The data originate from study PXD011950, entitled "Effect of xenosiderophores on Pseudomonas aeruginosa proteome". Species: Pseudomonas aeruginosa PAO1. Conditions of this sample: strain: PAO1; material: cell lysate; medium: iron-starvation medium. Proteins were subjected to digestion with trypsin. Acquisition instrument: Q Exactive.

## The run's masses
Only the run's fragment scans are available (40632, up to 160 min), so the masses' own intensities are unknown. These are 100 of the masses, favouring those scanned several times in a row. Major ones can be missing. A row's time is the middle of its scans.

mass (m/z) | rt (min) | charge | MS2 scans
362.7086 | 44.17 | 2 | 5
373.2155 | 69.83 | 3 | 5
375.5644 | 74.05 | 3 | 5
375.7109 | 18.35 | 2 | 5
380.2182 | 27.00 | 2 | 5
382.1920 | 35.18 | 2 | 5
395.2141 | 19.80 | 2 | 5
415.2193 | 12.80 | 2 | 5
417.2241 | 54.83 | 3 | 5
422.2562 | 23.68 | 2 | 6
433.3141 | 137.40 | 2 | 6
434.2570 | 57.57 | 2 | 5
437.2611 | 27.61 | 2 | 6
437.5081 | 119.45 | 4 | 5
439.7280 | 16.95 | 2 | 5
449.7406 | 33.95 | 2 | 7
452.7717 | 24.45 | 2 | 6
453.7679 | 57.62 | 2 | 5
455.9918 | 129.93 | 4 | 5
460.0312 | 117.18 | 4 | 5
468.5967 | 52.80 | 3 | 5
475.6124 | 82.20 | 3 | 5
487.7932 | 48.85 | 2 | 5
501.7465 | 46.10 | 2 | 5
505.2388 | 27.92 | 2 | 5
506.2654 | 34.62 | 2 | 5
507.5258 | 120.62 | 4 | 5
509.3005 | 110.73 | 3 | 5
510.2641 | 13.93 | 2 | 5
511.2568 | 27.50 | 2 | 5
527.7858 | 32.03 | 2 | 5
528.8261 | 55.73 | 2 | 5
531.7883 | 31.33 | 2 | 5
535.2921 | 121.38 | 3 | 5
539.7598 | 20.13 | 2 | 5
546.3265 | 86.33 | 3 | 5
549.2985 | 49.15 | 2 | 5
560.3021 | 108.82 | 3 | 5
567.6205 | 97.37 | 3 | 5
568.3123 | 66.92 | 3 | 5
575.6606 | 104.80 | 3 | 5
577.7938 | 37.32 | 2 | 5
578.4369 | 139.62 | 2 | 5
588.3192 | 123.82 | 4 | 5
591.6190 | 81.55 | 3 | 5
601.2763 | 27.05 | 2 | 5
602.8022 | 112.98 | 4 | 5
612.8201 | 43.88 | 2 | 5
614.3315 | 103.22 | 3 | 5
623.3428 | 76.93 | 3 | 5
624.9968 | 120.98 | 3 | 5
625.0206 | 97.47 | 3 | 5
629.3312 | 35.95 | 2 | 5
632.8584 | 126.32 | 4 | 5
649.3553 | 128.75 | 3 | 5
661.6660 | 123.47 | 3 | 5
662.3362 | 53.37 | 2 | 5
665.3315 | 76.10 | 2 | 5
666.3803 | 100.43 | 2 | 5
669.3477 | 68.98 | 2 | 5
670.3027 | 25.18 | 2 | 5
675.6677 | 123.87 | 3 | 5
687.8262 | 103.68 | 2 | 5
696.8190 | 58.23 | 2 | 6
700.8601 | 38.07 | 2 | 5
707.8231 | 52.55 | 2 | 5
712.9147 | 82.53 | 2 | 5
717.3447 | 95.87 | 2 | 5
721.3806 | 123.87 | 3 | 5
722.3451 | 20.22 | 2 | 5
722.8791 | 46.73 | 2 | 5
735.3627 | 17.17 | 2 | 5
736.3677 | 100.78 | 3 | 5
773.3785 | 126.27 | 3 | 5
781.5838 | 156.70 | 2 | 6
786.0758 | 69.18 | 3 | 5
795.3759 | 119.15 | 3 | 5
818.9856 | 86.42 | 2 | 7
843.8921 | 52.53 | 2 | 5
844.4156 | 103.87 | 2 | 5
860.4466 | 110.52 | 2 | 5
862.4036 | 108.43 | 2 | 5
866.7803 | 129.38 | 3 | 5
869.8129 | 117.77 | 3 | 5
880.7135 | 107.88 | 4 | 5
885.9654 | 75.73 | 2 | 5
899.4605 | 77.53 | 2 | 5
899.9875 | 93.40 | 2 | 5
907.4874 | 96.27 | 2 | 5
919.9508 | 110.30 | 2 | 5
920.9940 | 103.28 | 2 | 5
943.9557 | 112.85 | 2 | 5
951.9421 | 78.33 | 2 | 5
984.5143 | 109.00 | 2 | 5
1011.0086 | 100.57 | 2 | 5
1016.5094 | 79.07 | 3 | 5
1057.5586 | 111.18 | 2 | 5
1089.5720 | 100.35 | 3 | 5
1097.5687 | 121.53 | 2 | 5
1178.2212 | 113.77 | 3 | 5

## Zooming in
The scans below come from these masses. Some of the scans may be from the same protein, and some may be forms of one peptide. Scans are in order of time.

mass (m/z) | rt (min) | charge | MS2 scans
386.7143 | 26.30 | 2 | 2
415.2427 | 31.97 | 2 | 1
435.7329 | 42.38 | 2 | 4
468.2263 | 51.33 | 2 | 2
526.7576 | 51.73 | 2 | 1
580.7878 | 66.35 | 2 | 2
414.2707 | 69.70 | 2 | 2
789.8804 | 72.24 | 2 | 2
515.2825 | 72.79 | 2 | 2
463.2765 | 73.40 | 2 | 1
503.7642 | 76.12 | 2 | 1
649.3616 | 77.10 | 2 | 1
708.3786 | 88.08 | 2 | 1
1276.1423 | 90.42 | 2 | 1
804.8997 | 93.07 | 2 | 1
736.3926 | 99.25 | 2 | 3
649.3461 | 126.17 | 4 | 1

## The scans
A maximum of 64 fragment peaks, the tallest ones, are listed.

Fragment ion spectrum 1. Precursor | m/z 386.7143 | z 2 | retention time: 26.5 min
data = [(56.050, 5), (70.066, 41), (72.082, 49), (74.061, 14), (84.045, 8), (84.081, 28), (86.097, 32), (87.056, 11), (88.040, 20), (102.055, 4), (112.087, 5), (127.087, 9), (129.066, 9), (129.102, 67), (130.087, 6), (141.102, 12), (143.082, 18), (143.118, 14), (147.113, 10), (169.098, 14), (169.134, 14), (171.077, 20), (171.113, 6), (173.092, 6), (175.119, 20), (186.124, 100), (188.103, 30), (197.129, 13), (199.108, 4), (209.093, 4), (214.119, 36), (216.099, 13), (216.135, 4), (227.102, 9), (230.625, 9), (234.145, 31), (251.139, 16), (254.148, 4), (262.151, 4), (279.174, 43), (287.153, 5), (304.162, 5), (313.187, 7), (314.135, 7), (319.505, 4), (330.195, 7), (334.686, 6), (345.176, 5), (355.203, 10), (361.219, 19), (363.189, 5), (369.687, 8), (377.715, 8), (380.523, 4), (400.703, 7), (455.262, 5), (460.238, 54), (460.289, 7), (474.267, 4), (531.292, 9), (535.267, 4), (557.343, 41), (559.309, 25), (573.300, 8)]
Best match: NVVPESK
How sure: 99%
Protein: Cytochrome c oxidase, cbb3-type, CcoO subunit (ccoO1, Q9I3G4)
Fragment assignments:
70.066  imm P
72.082  imm V
84.045  imm E-H2O
84.081  imm K-NH3
87.056  a1
102.055  imm E
129.102  y1-H2O
130.087  y1-NH3
147.113  y1
186.124  a2
214.119  b2
216.135  y2-H2O
230.625  y4^2+
234.145  y2
313.187  b3
314.135  int PES
345.176  y3-H2O
363.189  y3
377.715  precursor-H2O^2+
460.238  y4
559.309  y5

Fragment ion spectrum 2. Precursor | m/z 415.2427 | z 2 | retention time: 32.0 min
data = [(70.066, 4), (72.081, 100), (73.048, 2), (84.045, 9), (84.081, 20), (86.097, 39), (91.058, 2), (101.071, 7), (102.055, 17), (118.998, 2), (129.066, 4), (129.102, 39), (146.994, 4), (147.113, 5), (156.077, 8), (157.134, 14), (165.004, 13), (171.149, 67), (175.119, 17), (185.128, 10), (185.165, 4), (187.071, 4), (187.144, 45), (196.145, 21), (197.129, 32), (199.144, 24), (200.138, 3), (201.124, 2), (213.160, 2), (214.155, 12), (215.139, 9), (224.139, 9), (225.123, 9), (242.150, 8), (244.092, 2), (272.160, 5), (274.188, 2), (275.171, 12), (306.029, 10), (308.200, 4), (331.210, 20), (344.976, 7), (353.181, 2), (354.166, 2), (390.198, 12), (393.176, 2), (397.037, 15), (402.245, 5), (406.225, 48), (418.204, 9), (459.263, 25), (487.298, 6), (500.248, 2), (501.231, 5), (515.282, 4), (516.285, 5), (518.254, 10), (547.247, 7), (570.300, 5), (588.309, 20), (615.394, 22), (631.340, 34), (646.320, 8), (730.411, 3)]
Best match: VVIQDGAK
How sure: 99%
Protein: Dienelactone hydrolase domain-containing protein (PA1166, Q9I4H1)
Fragment assignments:
72.081  imm V
84.045  imm Q-NH3
84.081  imm K-NH3
86.097  imm L/I
101.071  imm Q
129.102  y1-H2O
147.113  y1
171.149  a2
199.144  b2
200.138  y2-H2O
201.124  y2-NH3
244.092  int DGA
275.171  y3
390.198  y4
500.248  y5-H2O
501.231  y5-NH3
518.254  y5
631.340  y6
730.411  y7

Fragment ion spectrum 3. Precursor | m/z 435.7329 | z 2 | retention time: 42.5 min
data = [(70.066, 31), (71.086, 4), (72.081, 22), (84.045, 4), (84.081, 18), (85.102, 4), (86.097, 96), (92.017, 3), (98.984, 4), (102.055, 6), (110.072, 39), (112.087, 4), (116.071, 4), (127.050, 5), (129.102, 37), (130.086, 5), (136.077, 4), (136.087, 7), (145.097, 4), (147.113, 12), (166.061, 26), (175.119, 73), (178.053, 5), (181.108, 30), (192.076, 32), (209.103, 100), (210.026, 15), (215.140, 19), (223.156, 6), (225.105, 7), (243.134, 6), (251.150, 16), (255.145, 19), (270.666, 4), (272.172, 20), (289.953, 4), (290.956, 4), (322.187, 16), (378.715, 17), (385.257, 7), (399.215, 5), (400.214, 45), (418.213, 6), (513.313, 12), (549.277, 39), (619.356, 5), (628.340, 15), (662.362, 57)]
Best match: AHLYNPR
How sure: 98%
Protein: Cytochrome c oxidase, cbb3-type, CcoO subunit (ccoO1, Q9I3G4)
Fragment assignments:
70.066  imm P
86.097  imm L/I
110.072  imm H
112.087  imm R-NH3
136.077  imm Y
175.119  y1
181.108  a2
209.103  b2
223.156  int HL-CO
251.150  int HL
255.145  y2-NH3
272.172  y2
322.187  b3
400.214  y6^2+
549.277  y4
662.362  y5

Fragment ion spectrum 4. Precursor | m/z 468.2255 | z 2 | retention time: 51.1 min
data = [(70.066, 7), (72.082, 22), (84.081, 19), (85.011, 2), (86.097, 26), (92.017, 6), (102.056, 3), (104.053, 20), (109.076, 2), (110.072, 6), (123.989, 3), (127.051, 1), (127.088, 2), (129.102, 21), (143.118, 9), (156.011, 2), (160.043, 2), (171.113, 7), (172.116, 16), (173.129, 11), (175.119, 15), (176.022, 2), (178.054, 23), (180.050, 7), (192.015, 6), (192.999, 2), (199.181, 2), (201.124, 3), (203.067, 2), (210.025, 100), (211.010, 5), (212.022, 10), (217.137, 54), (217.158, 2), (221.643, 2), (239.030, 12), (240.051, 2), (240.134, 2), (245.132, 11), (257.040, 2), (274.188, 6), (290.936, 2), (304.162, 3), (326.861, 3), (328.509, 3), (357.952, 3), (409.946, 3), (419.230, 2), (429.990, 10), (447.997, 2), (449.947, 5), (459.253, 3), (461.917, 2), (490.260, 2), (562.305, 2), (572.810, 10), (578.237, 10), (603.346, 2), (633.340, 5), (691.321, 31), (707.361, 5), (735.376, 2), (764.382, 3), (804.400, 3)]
Best match: MILC[Carbamidomethyl]NER
How sure: 98%
Protein: Probable enoyl-CoA hydratase/isomerase (PA0745, Q9I5I4)
Fragment assignments:
86.097  imm L/I
102.056  imm E
104.053  imm M
175.119  y1
217.137  a2
245.132  b2
304.162  y2
578.237  y4
691.321  y5
804.400  y6

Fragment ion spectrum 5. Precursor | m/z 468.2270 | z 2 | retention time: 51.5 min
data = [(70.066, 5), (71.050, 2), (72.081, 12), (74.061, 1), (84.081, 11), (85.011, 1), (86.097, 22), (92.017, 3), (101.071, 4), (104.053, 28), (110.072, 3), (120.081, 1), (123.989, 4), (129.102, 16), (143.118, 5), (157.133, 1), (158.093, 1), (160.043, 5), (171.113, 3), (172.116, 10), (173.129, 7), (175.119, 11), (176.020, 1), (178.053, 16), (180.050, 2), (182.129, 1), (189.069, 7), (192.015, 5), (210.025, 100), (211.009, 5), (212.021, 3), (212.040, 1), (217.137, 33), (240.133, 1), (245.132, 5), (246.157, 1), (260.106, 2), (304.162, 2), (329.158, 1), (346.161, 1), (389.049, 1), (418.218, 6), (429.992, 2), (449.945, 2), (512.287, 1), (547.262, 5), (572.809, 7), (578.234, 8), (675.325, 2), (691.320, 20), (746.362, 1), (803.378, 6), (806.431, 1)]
Same precursor as scan 4 and at about the same time. Recurring here: that scan's b2, y1, y2, y4 and y5.
Best match: MILC[Carbamidomethyl]NER
How sure: 95%
Protein: Probable enoyl-CoA hydratase/isomerase (PA0745, Q9I5I4)
Fragment assignments:
86.097  imm L/I
104.053  imm M
158.093  y1-NH3
175.119  y1
217.137  a2
245.132  b2
304.162  y2
346.161  y5^2+
578.234  y4
691.320  y5

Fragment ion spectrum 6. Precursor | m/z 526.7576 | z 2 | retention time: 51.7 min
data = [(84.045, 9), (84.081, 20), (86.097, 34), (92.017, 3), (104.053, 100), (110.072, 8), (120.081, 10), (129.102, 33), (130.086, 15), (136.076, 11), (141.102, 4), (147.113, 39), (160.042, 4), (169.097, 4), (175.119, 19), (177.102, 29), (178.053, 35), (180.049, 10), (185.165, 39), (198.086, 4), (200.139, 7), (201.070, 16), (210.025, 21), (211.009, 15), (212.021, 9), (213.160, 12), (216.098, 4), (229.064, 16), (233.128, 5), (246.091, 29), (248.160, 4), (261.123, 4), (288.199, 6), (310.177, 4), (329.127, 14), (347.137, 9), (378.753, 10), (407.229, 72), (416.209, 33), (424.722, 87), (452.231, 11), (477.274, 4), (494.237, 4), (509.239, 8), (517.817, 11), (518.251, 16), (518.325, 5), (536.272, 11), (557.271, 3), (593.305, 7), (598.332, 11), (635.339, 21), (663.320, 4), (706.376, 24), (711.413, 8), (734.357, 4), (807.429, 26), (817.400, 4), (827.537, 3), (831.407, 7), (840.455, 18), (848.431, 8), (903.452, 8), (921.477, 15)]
Best match: MNTAVEPYK
How sure: 99%
Protein: Probable enoyl-CoA hydratase/isomerase (PA0745, Q9I5I4)
Fragment assignments:
84.045  imm E-H2O
84.081  imm K-NH3
104.053  imm M
129.102  y1-H2O
130.086  y1-NH3
136.076  imm Y
147.113  y1
198.086  int NT-H2O
216.098  int NT
229.064  b2-NH3
233.128  int PY-CO
246.091  b2
261.123  int PY
310.177  y2
329.127  b3-H2O
347.137  b3
407.229  y3
452.231  y8-H2O^2+
536.272  y4
635.339  y5
706.376  y6
807.429  y7
903.452  y8-H2O

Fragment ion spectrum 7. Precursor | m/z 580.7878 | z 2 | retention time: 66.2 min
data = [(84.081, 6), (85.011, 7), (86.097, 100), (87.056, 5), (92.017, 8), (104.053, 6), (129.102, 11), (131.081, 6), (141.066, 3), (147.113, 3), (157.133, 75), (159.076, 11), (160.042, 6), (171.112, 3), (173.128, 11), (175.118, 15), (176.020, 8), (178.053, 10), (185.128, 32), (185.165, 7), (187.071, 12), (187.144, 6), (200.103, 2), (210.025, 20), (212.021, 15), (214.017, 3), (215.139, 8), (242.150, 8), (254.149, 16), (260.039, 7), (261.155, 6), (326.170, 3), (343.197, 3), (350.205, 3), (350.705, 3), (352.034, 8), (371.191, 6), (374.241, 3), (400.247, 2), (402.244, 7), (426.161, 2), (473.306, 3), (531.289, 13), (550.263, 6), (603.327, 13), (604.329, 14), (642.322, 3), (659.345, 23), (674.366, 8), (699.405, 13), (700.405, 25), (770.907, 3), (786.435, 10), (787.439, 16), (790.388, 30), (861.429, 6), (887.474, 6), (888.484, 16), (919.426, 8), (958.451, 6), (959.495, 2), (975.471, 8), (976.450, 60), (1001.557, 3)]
Best match: ALGEMQENLR
How sure: 99%
Protein: Probable chemotaxis transducer (PA2573, Q9I0R3)
Fragment assignments:
86.097  imm L/I
87.056  imm N
104.053  imm M
157.133  a2
171.112  int LG
175.118  y1
185.128  b2
187.071  int GE
242.150  b3
343.197  a4
371.191  b4
402.244  y3
531.289  y4
642.322  y5-NH3
659.345  y5
790.388  y6
919.426  y7
958.451  y8-H2O
976.450  y8
Probably co-isolated: GTLTSPEVLNK [z=2] - y1 147.113, b2 159.076, y2 261.155, y3 374.241, y4 473.306, y6 699.405, y7 786.435

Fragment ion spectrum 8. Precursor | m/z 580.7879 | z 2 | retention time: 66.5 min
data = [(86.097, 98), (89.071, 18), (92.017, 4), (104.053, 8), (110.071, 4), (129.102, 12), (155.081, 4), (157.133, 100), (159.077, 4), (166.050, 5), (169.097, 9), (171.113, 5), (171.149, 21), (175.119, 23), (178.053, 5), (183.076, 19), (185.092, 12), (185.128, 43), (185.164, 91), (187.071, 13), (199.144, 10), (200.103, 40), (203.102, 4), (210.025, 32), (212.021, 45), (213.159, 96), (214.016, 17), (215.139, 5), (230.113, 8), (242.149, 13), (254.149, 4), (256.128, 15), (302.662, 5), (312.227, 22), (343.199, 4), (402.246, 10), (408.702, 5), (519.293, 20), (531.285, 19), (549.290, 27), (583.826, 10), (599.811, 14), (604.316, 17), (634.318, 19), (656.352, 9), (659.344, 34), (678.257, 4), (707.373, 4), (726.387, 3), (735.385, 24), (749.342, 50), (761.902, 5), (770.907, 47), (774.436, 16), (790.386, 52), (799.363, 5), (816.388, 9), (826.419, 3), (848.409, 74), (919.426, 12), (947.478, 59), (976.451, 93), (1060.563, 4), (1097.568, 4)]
The same precursor as scan 7 and at about the same time. Shared peaks include scan 7's b3, y1, y3, y4, y5, y6, y7 and y8.
Best match: ALGEMQENLR
How sure: 99%
Protein: Probable chemotaxis transducer (PA2573, Q9I0R3)
Fragment assignments:
86.097  imm L/I
104.053  imm M
157.133  a2
175.119  y1
185.128  b2
242.149  b3
402.246  y3
531.285  y4
659.344  y5
790.386  y6
919.426  y7
976.451  y8

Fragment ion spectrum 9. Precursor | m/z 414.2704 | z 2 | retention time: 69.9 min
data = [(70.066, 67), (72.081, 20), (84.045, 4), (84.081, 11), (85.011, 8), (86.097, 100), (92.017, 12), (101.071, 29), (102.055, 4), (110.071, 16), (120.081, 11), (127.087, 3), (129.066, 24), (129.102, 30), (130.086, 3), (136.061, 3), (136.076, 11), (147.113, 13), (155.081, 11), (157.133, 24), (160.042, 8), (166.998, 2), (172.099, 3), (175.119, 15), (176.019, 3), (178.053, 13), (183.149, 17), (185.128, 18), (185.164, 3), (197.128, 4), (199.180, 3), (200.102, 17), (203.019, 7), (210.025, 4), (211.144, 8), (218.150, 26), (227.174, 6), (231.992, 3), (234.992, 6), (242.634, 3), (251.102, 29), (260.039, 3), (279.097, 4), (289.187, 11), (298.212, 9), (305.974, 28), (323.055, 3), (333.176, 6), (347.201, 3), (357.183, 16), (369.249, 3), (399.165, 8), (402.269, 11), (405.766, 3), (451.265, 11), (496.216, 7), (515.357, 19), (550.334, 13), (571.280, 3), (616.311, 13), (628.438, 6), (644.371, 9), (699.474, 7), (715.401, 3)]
Best match: GAALLLAAK
How sure: 99%
Protein: Probable enoyl-CoA hydratase/isomerase (PA0745, Q9I5I4)
Fragment assignments:
84.081  imm K-NH3
86.097  imm L/I
101.071  a2
129.066  b2
129.102  y1-H2O
130.086  y1-NH3
147.113  y1
200.102  b3
218.150  y2
289.187  y3
298.212  int ALL
369.249  int AALL
402.269  y4
515.357  y5
628.438  y6
699.474  y7

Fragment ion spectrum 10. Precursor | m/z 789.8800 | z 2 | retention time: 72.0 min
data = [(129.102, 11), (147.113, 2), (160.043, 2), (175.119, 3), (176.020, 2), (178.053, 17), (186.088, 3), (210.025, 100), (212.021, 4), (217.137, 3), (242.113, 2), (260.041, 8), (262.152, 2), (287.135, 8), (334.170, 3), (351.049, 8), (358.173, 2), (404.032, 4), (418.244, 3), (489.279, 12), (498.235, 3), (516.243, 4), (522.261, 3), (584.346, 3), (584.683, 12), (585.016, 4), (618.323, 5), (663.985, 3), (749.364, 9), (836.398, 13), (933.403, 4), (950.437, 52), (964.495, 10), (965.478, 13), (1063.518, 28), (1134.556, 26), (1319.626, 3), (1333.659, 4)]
Best match: ASTGQAINSMEAGVSR
How sure: 99%
Protein: Probable chemotaxis transducer (PA2573, Q9I0R3)
Fragment assignments:
175.119  y1
186.088  int GQ
242.113  b3-H2O
262.152  y2
287.135  int TGQ
358.173  int TGQA
418.244  y4
489.279  y5
498.235  b6-H2O
516.243  b6
618.323  y6
749.364  y7
836.398  y8
933.403  y9-NH3
950.437  y9
1063.518  y10
1134.556  y11

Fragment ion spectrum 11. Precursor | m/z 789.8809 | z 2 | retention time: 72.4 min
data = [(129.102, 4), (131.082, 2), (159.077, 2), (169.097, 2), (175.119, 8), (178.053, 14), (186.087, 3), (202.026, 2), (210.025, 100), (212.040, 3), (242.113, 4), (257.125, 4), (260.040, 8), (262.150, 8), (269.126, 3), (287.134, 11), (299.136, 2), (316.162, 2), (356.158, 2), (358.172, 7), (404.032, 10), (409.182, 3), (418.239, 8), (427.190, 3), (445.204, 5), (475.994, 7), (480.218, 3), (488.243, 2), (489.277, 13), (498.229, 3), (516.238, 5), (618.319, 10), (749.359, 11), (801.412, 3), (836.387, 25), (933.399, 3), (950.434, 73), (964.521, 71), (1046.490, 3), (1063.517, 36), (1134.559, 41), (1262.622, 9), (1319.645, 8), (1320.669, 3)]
Same precursor as scan 10 and at about the same time. Shared peaks include that scan's y4, y5, y6, y7, y8, y9, y10 and y11.
Best match: ASTGQAINSMEAGVSR
How sure: 99%
Protein: Probable chemotaxis transducer (PA2573, Q9I0R3)
Fragment assignments:
131.082  a2
159.077  b2
175.119  y1
186.087  int GQ
242.113  b3-H2O
257.125  int GQA
262.150  y2
269.126  int TGQ-H2O
287.134  int TGQ
299.136  b4-H2O
358.172  int TGQA
418.239  y4
427.190  b5-H2O
445.204  b5
488.243  a6
489.277  y5
498.229  b6-H2O
516.238  b6
618.319  y6
749.359  y7
836.387  y8
933.399  y9-NH3
950.434  y9
1046.490  y10-NH3
1063.517  y10
1134.559  y11
1262.622  y12
1319.645  y13

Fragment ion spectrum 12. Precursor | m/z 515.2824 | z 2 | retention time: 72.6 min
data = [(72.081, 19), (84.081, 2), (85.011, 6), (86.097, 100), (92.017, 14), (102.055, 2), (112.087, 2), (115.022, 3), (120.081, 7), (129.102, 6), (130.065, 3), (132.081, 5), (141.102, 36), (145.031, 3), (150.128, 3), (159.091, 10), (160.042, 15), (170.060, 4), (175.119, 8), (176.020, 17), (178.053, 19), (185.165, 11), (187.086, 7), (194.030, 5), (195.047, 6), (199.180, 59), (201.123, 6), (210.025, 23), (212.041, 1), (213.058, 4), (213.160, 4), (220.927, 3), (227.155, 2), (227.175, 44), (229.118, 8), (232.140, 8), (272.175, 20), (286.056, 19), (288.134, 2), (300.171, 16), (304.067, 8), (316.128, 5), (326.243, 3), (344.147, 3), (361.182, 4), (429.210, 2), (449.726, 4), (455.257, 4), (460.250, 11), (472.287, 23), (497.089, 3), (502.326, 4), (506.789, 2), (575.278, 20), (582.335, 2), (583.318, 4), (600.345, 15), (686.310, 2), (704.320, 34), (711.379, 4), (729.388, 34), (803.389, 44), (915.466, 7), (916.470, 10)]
Best match: IWEQPLSR at M+1
How sure: 85%
Fragment assignments:
86.097  imm L/I
102.055  imm E
112.087  imm R-NH3
159.091  imm W
175.119  y1
272.175  a2
300.171  b2
429.210  b3
449.726  y7-NH3^2+
455.257  y4-NH3
472.287  y4
582.335  y5-H2O
583.318  y5-NH3
600.345  y5
711.379  y6-H2O
729.388  y6
915.466  y7
916.470  y7 isotope

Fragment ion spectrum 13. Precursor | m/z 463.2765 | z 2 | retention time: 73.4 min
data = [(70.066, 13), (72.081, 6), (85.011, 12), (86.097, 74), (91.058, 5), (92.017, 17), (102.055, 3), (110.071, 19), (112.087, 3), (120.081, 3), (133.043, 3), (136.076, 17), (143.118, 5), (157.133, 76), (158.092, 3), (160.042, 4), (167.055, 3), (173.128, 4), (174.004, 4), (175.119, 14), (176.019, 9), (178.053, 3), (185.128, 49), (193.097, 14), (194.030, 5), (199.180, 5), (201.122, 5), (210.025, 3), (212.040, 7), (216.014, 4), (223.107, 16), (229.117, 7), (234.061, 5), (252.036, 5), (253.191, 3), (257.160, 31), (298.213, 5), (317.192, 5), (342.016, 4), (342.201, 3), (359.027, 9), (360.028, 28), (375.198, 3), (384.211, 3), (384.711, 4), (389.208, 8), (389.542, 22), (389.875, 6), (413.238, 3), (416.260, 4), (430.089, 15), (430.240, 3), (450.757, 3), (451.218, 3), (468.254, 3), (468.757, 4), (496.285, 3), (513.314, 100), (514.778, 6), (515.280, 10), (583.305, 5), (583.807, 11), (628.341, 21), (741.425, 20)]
Best match: ALLDPVAAR
How sure: 99%
Protein: Probable chemotaxis transducer (PA2573, Q9I0R3)
Fragment assignments:
70.066  imm P
72.081  imm V
86.097  imm L/I
112.087  imm R-NH3
157.133  a2
158.092  y1-NH3
175.119  y1
185.128  b2
201.122  int LD-CO
229.117  int LD
257.160  y5^2+
298.213  b3
317.192  y3
342.201  int LLD
413.238  b4
416.260  y4
496.285  y5-NH3
513.314  y5
628.341  y6
741.425  y7

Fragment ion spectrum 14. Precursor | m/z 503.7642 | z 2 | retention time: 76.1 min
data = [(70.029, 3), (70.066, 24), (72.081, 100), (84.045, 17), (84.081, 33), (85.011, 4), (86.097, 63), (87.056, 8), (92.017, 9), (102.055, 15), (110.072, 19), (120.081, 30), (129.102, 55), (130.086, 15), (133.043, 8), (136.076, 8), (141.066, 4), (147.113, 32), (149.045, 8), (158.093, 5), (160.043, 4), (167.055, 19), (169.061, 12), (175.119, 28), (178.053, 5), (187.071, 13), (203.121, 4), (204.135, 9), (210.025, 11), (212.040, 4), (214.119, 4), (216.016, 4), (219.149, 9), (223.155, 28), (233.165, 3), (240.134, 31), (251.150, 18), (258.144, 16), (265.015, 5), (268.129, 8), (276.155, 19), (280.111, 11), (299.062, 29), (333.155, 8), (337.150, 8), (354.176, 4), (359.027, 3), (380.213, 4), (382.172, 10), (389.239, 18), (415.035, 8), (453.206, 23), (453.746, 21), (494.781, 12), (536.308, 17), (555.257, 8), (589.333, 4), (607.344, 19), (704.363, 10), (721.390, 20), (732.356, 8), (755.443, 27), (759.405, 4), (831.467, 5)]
Best match: EGVNAFLEK
How sure: 99%
Protein: Probable enoyl-CoA hydratase/isomerase (PA0745, Q9I5I4)
Fragment assignments:
72.081  imm V
84.045  imm E-H2O
84.081  imm K-NH3
86.097  imm L/I
87.056  imm N
102.055  a1
120.081  imm F
129.102  y1-H2O
130.086  y1-NH3
147.113  y1
169.061  b2-H2O
187.071  b2
214.119  int VN
258.144  a3
268.129  b3-H2O
276.155  y2
333.155  int NAF
382.172  b4-H2O
389.239  y3
453.206  b5-H2O
536.308  y4
589.333  y5-H2O
607.344  y5
704.363  y6-NH3
721.390  y6

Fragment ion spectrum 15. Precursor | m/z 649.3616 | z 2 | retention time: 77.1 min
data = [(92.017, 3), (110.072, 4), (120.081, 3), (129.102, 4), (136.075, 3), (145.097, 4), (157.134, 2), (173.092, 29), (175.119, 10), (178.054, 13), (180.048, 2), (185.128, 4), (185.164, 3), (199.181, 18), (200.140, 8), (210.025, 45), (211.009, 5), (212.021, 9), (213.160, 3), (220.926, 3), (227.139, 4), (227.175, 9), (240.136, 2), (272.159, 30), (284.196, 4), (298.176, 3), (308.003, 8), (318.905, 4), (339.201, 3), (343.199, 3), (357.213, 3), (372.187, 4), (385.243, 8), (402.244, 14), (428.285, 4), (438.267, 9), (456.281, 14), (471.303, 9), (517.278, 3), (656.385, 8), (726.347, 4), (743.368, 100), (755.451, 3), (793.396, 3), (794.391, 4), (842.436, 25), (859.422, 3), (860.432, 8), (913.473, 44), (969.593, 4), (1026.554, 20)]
Best match: TAVLAVPEDGVAR
How sure: 99%
Protein: RcpC (rcpC, Q9HW95)
Fragment assignments:
145.097  a2
157.134  int LA-CO
173.092  b2
175.119  y1
185.128  int LA
185.164  int VL-CO
213.160  int VL
272.159  b3
284.196  int AVL
372.187  y7^2+
385.243  b4
402.244  y4
428.285  a5
438.267  b5-H2O
456.281  b5
517.278  y5
726.347  y7-NH3
743.368  y7
842.436  y8
913.473  y9
1026.554  y10

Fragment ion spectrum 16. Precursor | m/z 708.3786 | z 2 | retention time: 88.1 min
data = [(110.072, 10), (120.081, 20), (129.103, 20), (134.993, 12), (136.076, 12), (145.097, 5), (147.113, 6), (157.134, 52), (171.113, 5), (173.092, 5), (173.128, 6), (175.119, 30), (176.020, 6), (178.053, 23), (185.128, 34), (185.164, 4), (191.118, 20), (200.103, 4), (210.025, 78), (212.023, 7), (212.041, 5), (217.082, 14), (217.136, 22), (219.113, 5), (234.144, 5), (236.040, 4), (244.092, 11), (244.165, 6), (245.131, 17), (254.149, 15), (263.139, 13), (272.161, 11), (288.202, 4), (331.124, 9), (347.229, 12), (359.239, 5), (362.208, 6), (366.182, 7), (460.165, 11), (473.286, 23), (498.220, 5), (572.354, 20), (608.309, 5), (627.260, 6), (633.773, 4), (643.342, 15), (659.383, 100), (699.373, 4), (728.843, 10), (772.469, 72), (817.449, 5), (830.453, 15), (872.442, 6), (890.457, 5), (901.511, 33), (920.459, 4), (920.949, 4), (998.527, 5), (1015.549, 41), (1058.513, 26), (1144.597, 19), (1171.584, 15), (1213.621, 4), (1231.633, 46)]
Best match: ALSENELSVNALR
How sure: 99%
Protein: Probable chemotaxis transducer (PA2573, Q9I0R3)
Fragment assignments:
157.134  a2
175.119  y1
185.128  b2
217.082  int SE
244.092  int EN
244.165  a3
254.149  b3-H2O
272.161  b3
288.202  y2
331.124  int SEN
359.239  y3
460.165  int SENE
473.286  y4
498.220  b5-NH3
572.354  y5
627.260  b6-NH3
659.383  y6
699.373  precursor-H2O^2+
772.469  y7
901.511  y8
998.527  y9-NH3
1015.549  y9
1144.597  y10
1213.621  y11-H2O
1231.633  y11

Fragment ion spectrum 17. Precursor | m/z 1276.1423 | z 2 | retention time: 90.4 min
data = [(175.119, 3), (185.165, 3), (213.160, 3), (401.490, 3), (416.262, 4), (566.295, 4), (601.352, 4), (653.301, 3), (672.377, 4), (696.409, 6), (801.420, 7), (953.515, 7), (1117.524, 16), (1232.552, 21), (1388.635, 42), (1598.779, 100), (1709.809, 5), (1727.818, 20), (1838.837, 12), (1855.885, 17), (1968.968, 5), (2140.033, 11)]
Best match: VIAQGNLQEPIGVDSNDEAGQLQR
How sure: 99%
Protein: Probable chemotaxis transducer (PA2573, Q9I0R3)
Fragment assignments:
175.119  y1
185.165  a2
213.160  b2
416.262  y3
566.295  b6-NH3
672.377  y6
696.409  b7
801.420  y7
953.515  b9
1117.524  y10
1232.552  y11
1388.635  y13
1598.779  y15
1709.809  y16-H2O
1727.818  y16
1838.837  y17-NH3
1855.885  y17
1968.968  y18
2140.033  y20

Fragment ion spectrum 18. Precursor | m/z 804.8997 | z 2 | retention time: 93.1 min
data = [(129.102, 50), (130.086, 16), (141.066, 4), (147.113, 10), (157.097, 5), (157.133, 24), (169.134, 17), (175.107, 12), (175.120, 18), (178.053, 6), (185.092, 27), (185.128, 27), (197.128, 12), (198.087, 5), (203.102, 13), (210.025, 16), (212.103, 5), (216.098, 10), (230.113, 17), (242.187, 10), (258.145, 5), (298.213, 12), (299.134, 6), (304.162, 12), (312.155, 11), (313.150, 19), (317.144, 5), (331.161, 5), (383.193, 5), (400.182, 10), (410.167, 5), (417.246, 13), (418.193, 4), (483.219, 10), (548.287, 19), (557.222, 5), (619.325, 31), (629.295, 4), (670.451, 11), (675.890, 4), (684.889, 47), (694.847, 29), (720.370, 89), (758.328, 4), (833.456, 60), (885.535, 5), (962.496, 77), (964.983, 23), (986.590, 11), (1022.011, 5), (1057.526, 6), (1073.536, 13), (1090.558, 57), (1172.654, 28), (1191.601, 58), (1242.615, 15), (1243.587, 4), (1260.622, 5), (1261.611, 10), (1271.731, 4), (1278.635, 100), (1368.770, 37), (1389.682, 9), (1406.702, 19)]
Best match: TTQSTQEITAMIER
How sure: 99%
Protein: Probable chemotaxis transducer (PA2573, Q9I0R3)
Fragment assignments:
175.107  a2
175.120  y1
185.092  b2-H2O
198.087  int QS-H2O
203.102  b2
212.103  int TQ-H2O
216.098  int QS
230.113  int TQ
299.134  int TQS-H2O
304.162  y2
313.150  b3-H2O
317.144  int TQS
331.161  b3
400.182  b4-H2O
417.246  y3
418.193  b4
548.287  y4
619.325  y5
629.295  b6-H2O
694.847  y12-H2O^2+
720.370  y6
758.328  b7-H2O
833.456  y7
962.496  y8
1073.536  y9-NH3
1090.558  y9
1191.601  y10
1260.622  y11-H2O
1261.611  y11-NH3
1278.635  y11
1406.702  y12
Probably co-isolated: LKPVDATTNPSLLLK [z=2] - y1 147.113, b2 242.187, y6 670.451, y8 885.535, y9 986.590, y11 1172.654, y13 1368.770

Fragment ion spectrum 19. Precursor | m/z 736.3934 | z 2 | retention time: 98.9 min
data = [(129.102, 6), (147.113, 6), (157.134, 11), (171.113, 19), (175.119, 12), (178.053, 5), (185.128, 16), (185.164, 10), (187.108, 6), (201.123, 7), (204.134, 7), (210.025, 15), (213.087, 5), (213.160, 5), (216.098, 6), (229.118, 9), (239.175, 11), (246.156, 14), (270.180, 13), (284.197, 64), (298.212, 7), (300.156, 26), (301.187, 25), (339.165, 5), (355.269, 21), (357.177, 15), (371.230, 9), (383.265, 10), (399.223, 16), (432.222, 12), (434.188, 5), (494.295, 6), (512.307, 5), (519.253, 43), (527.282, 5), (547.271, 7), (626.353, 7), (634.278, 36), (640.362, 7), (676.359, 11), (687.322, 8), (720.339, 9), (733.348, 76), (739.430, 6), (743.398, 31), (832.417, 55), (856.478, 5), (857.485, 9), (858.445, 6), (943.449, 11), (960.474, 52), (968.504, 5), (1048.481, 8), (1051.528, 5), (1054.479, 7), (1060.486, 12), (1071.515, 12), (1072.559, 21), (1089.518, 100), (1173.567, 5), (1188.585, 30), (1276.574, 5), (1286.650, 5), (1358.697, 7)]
Best match: IGLVEQVVDSGEAR
How sure: 99%
Protein: Probable enoyl-CoA hydratase/isomerase (PA0745, Q9I5I4)
Fragment assignments:
171.113  b2
175.119  y1
185.164  int LV-CO
201.123  int VE-CO
213.160  int LV
229.118  int VE
246.156  y2
270.180  int GLV
284.197  b3
339.165  int VEQ-H2O
355.269  a4
357.177  int VEQ
383.265  b4
399.223  int GLVE
432.222  y4
494.295  b5-H2O
512.307  b5
519.253  y5
634.278  y6
640.362  b6
733.348  y7
739.430  b7
832.417  y8
943.449  y9-NH3
960.474  y9
1071.515  y10-H2O
1089.518  y10
1188.585  y11
1358.697  y13

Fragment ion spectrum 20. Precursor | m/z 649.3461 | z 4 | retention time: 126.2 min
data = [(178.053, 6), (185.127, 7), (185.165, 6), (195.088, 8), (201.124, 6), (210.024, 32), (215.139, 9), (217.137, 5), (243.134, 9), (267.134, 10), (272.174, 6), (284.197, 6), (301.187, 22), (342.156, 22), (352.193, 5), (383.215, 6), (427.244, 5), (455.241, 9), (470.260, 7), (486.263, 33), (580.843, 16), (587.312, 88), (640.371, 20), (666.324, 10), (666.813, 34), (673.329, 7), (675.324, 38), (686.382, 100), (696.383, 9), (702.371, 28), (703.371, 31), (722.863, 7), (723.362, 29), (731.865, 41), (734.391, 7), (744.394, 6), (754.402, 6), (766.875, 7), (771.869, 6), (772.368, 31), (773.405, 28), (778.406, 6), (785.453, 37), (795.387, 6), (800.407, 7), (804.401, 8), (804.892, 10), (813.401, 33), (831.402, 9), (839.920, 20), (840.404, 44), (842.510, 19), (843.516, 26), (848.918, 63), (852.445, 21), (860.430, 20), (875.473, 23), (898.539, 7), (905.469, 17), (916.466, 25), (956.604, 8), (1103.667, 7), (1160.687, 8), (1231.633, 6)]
Best match: QLIEHLNRDDDIYALVVTGQGPK
How sure: 90%
Protein: Probable enoyl-CoA hydratase/isomerase (PA0745, Q9I5I4)
Fragment assignments:
185.127  int AL
201.124  int VT
215.139  int IE-CO
243.134  int IE
284.197  int ALV
301.187  y3
486.263  y5
587.312  y6
666.324  b11-H2O^2+
666.813  b11-NH3^2+
675.324  b11^2+
686.382  y7
722.863  b12-H2O^2+
723.362  b12-NH3^2+
731.865  b12^2+
785.453  y8
804.401  b13-H2O^2+
804.892  b13-NH3^2+
813.401  b13^2+
839.920  b14-H2O^2+
840.404  b14-NH3^2+
848.918  b14^2+
898.539  y9
905.469  b15^2+

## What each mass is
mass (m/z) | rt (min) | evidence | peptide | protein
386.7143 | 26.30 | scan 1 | NVVPESK | ccoO1
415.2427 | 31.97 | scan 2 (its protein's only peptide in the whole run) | VVIQDGAK | Dienelactone hydrolase domain-containing protein (Q9I4H1) (rests on one peptide)
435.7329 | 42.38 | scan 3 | AHLYNPR | ccoO1
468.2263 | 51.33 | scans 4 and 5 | MILC[Carbamidomethyl]NER | Probable enoyl-CoA hydratase/isomerase (Q9I5I4)
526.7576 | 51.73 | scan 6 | MNTAVEPYK | Probable enoyl-CoA hydratase/isomerase (Q9I5I4)
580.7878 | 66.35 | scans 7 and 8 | ALGEMQENLR | Probable chemotaxis transducer (Q9I0R3)
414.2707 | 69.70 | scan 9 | GAALLLAAK | Probable enoyl-CoA hydratase/isomerase (Q9I5I4)
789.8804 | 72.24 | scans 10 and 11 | ASTGQAINSMEAGVSR | Probable chemotaxis transducer (Q9I0R3)
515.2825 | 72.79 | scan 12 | IWEQPLSR at M+1 | -
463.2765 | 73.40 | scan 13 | ALLDPVAAR | Probable chemotaxis transducer (Q9I0R3)
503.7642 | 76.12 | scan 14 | EGVNAFLEK | Probable enoyl-CoA hydratase/isomerase (Q9I5I4)
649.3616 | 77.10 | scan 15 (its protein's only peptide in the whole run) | TAVLAVPEDGVAR | rcpC (rests on one peptide)
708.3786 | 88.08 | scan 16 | ALSENELSVNALR | Probable chemotaxis transducer (Q9I0R3)
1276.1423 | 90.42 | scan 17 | VIAQGNLQEPIGVDSNDEAGQLQR | Probable chemotaxis transducer (Q9I0R3)
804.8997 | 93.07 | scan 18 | TTQSTQEITAMIER | Probable chemotaxis transducer (Q9I0R3)
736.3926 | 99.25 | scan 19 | IGLVEQVVDSGEAR | Probable enoyl-CoA hydratase/isomerase (Q9I5I4)
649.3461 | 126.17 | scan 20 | QLIEHLNRDDDIYALVVTGQGPK | Probable enoyl-CoA hydratase/isomerase (Q9I5I4)

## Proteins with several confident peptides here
- Scans 1 and 3: 2 peptides of Cytochrome c oxidase, cbb3-type, CcoO subunit (ccoO1, Q9I3G4). These scans cover residues 123-136 of its 203 residues.
- Scans 4, 5, 6, 9, 14, 19 and 20: 6 peptides of Probable enoyl-CoA hydratase/isomerase (PA0745, Q9I5I4). These scans cover residues 1-9, 50-72, 173-179, 188-210 and 256-264 of its 272 residues.
- Scans 7, 8, 10, 11, 13, 16, 17 and 18: 6 peptides of Probable chemotaxis transducer (PA2573, Q9I0R3). These scans cover residues 35-47, 132-140, 221-254, 414-427 and 430-445 of its 535 residues.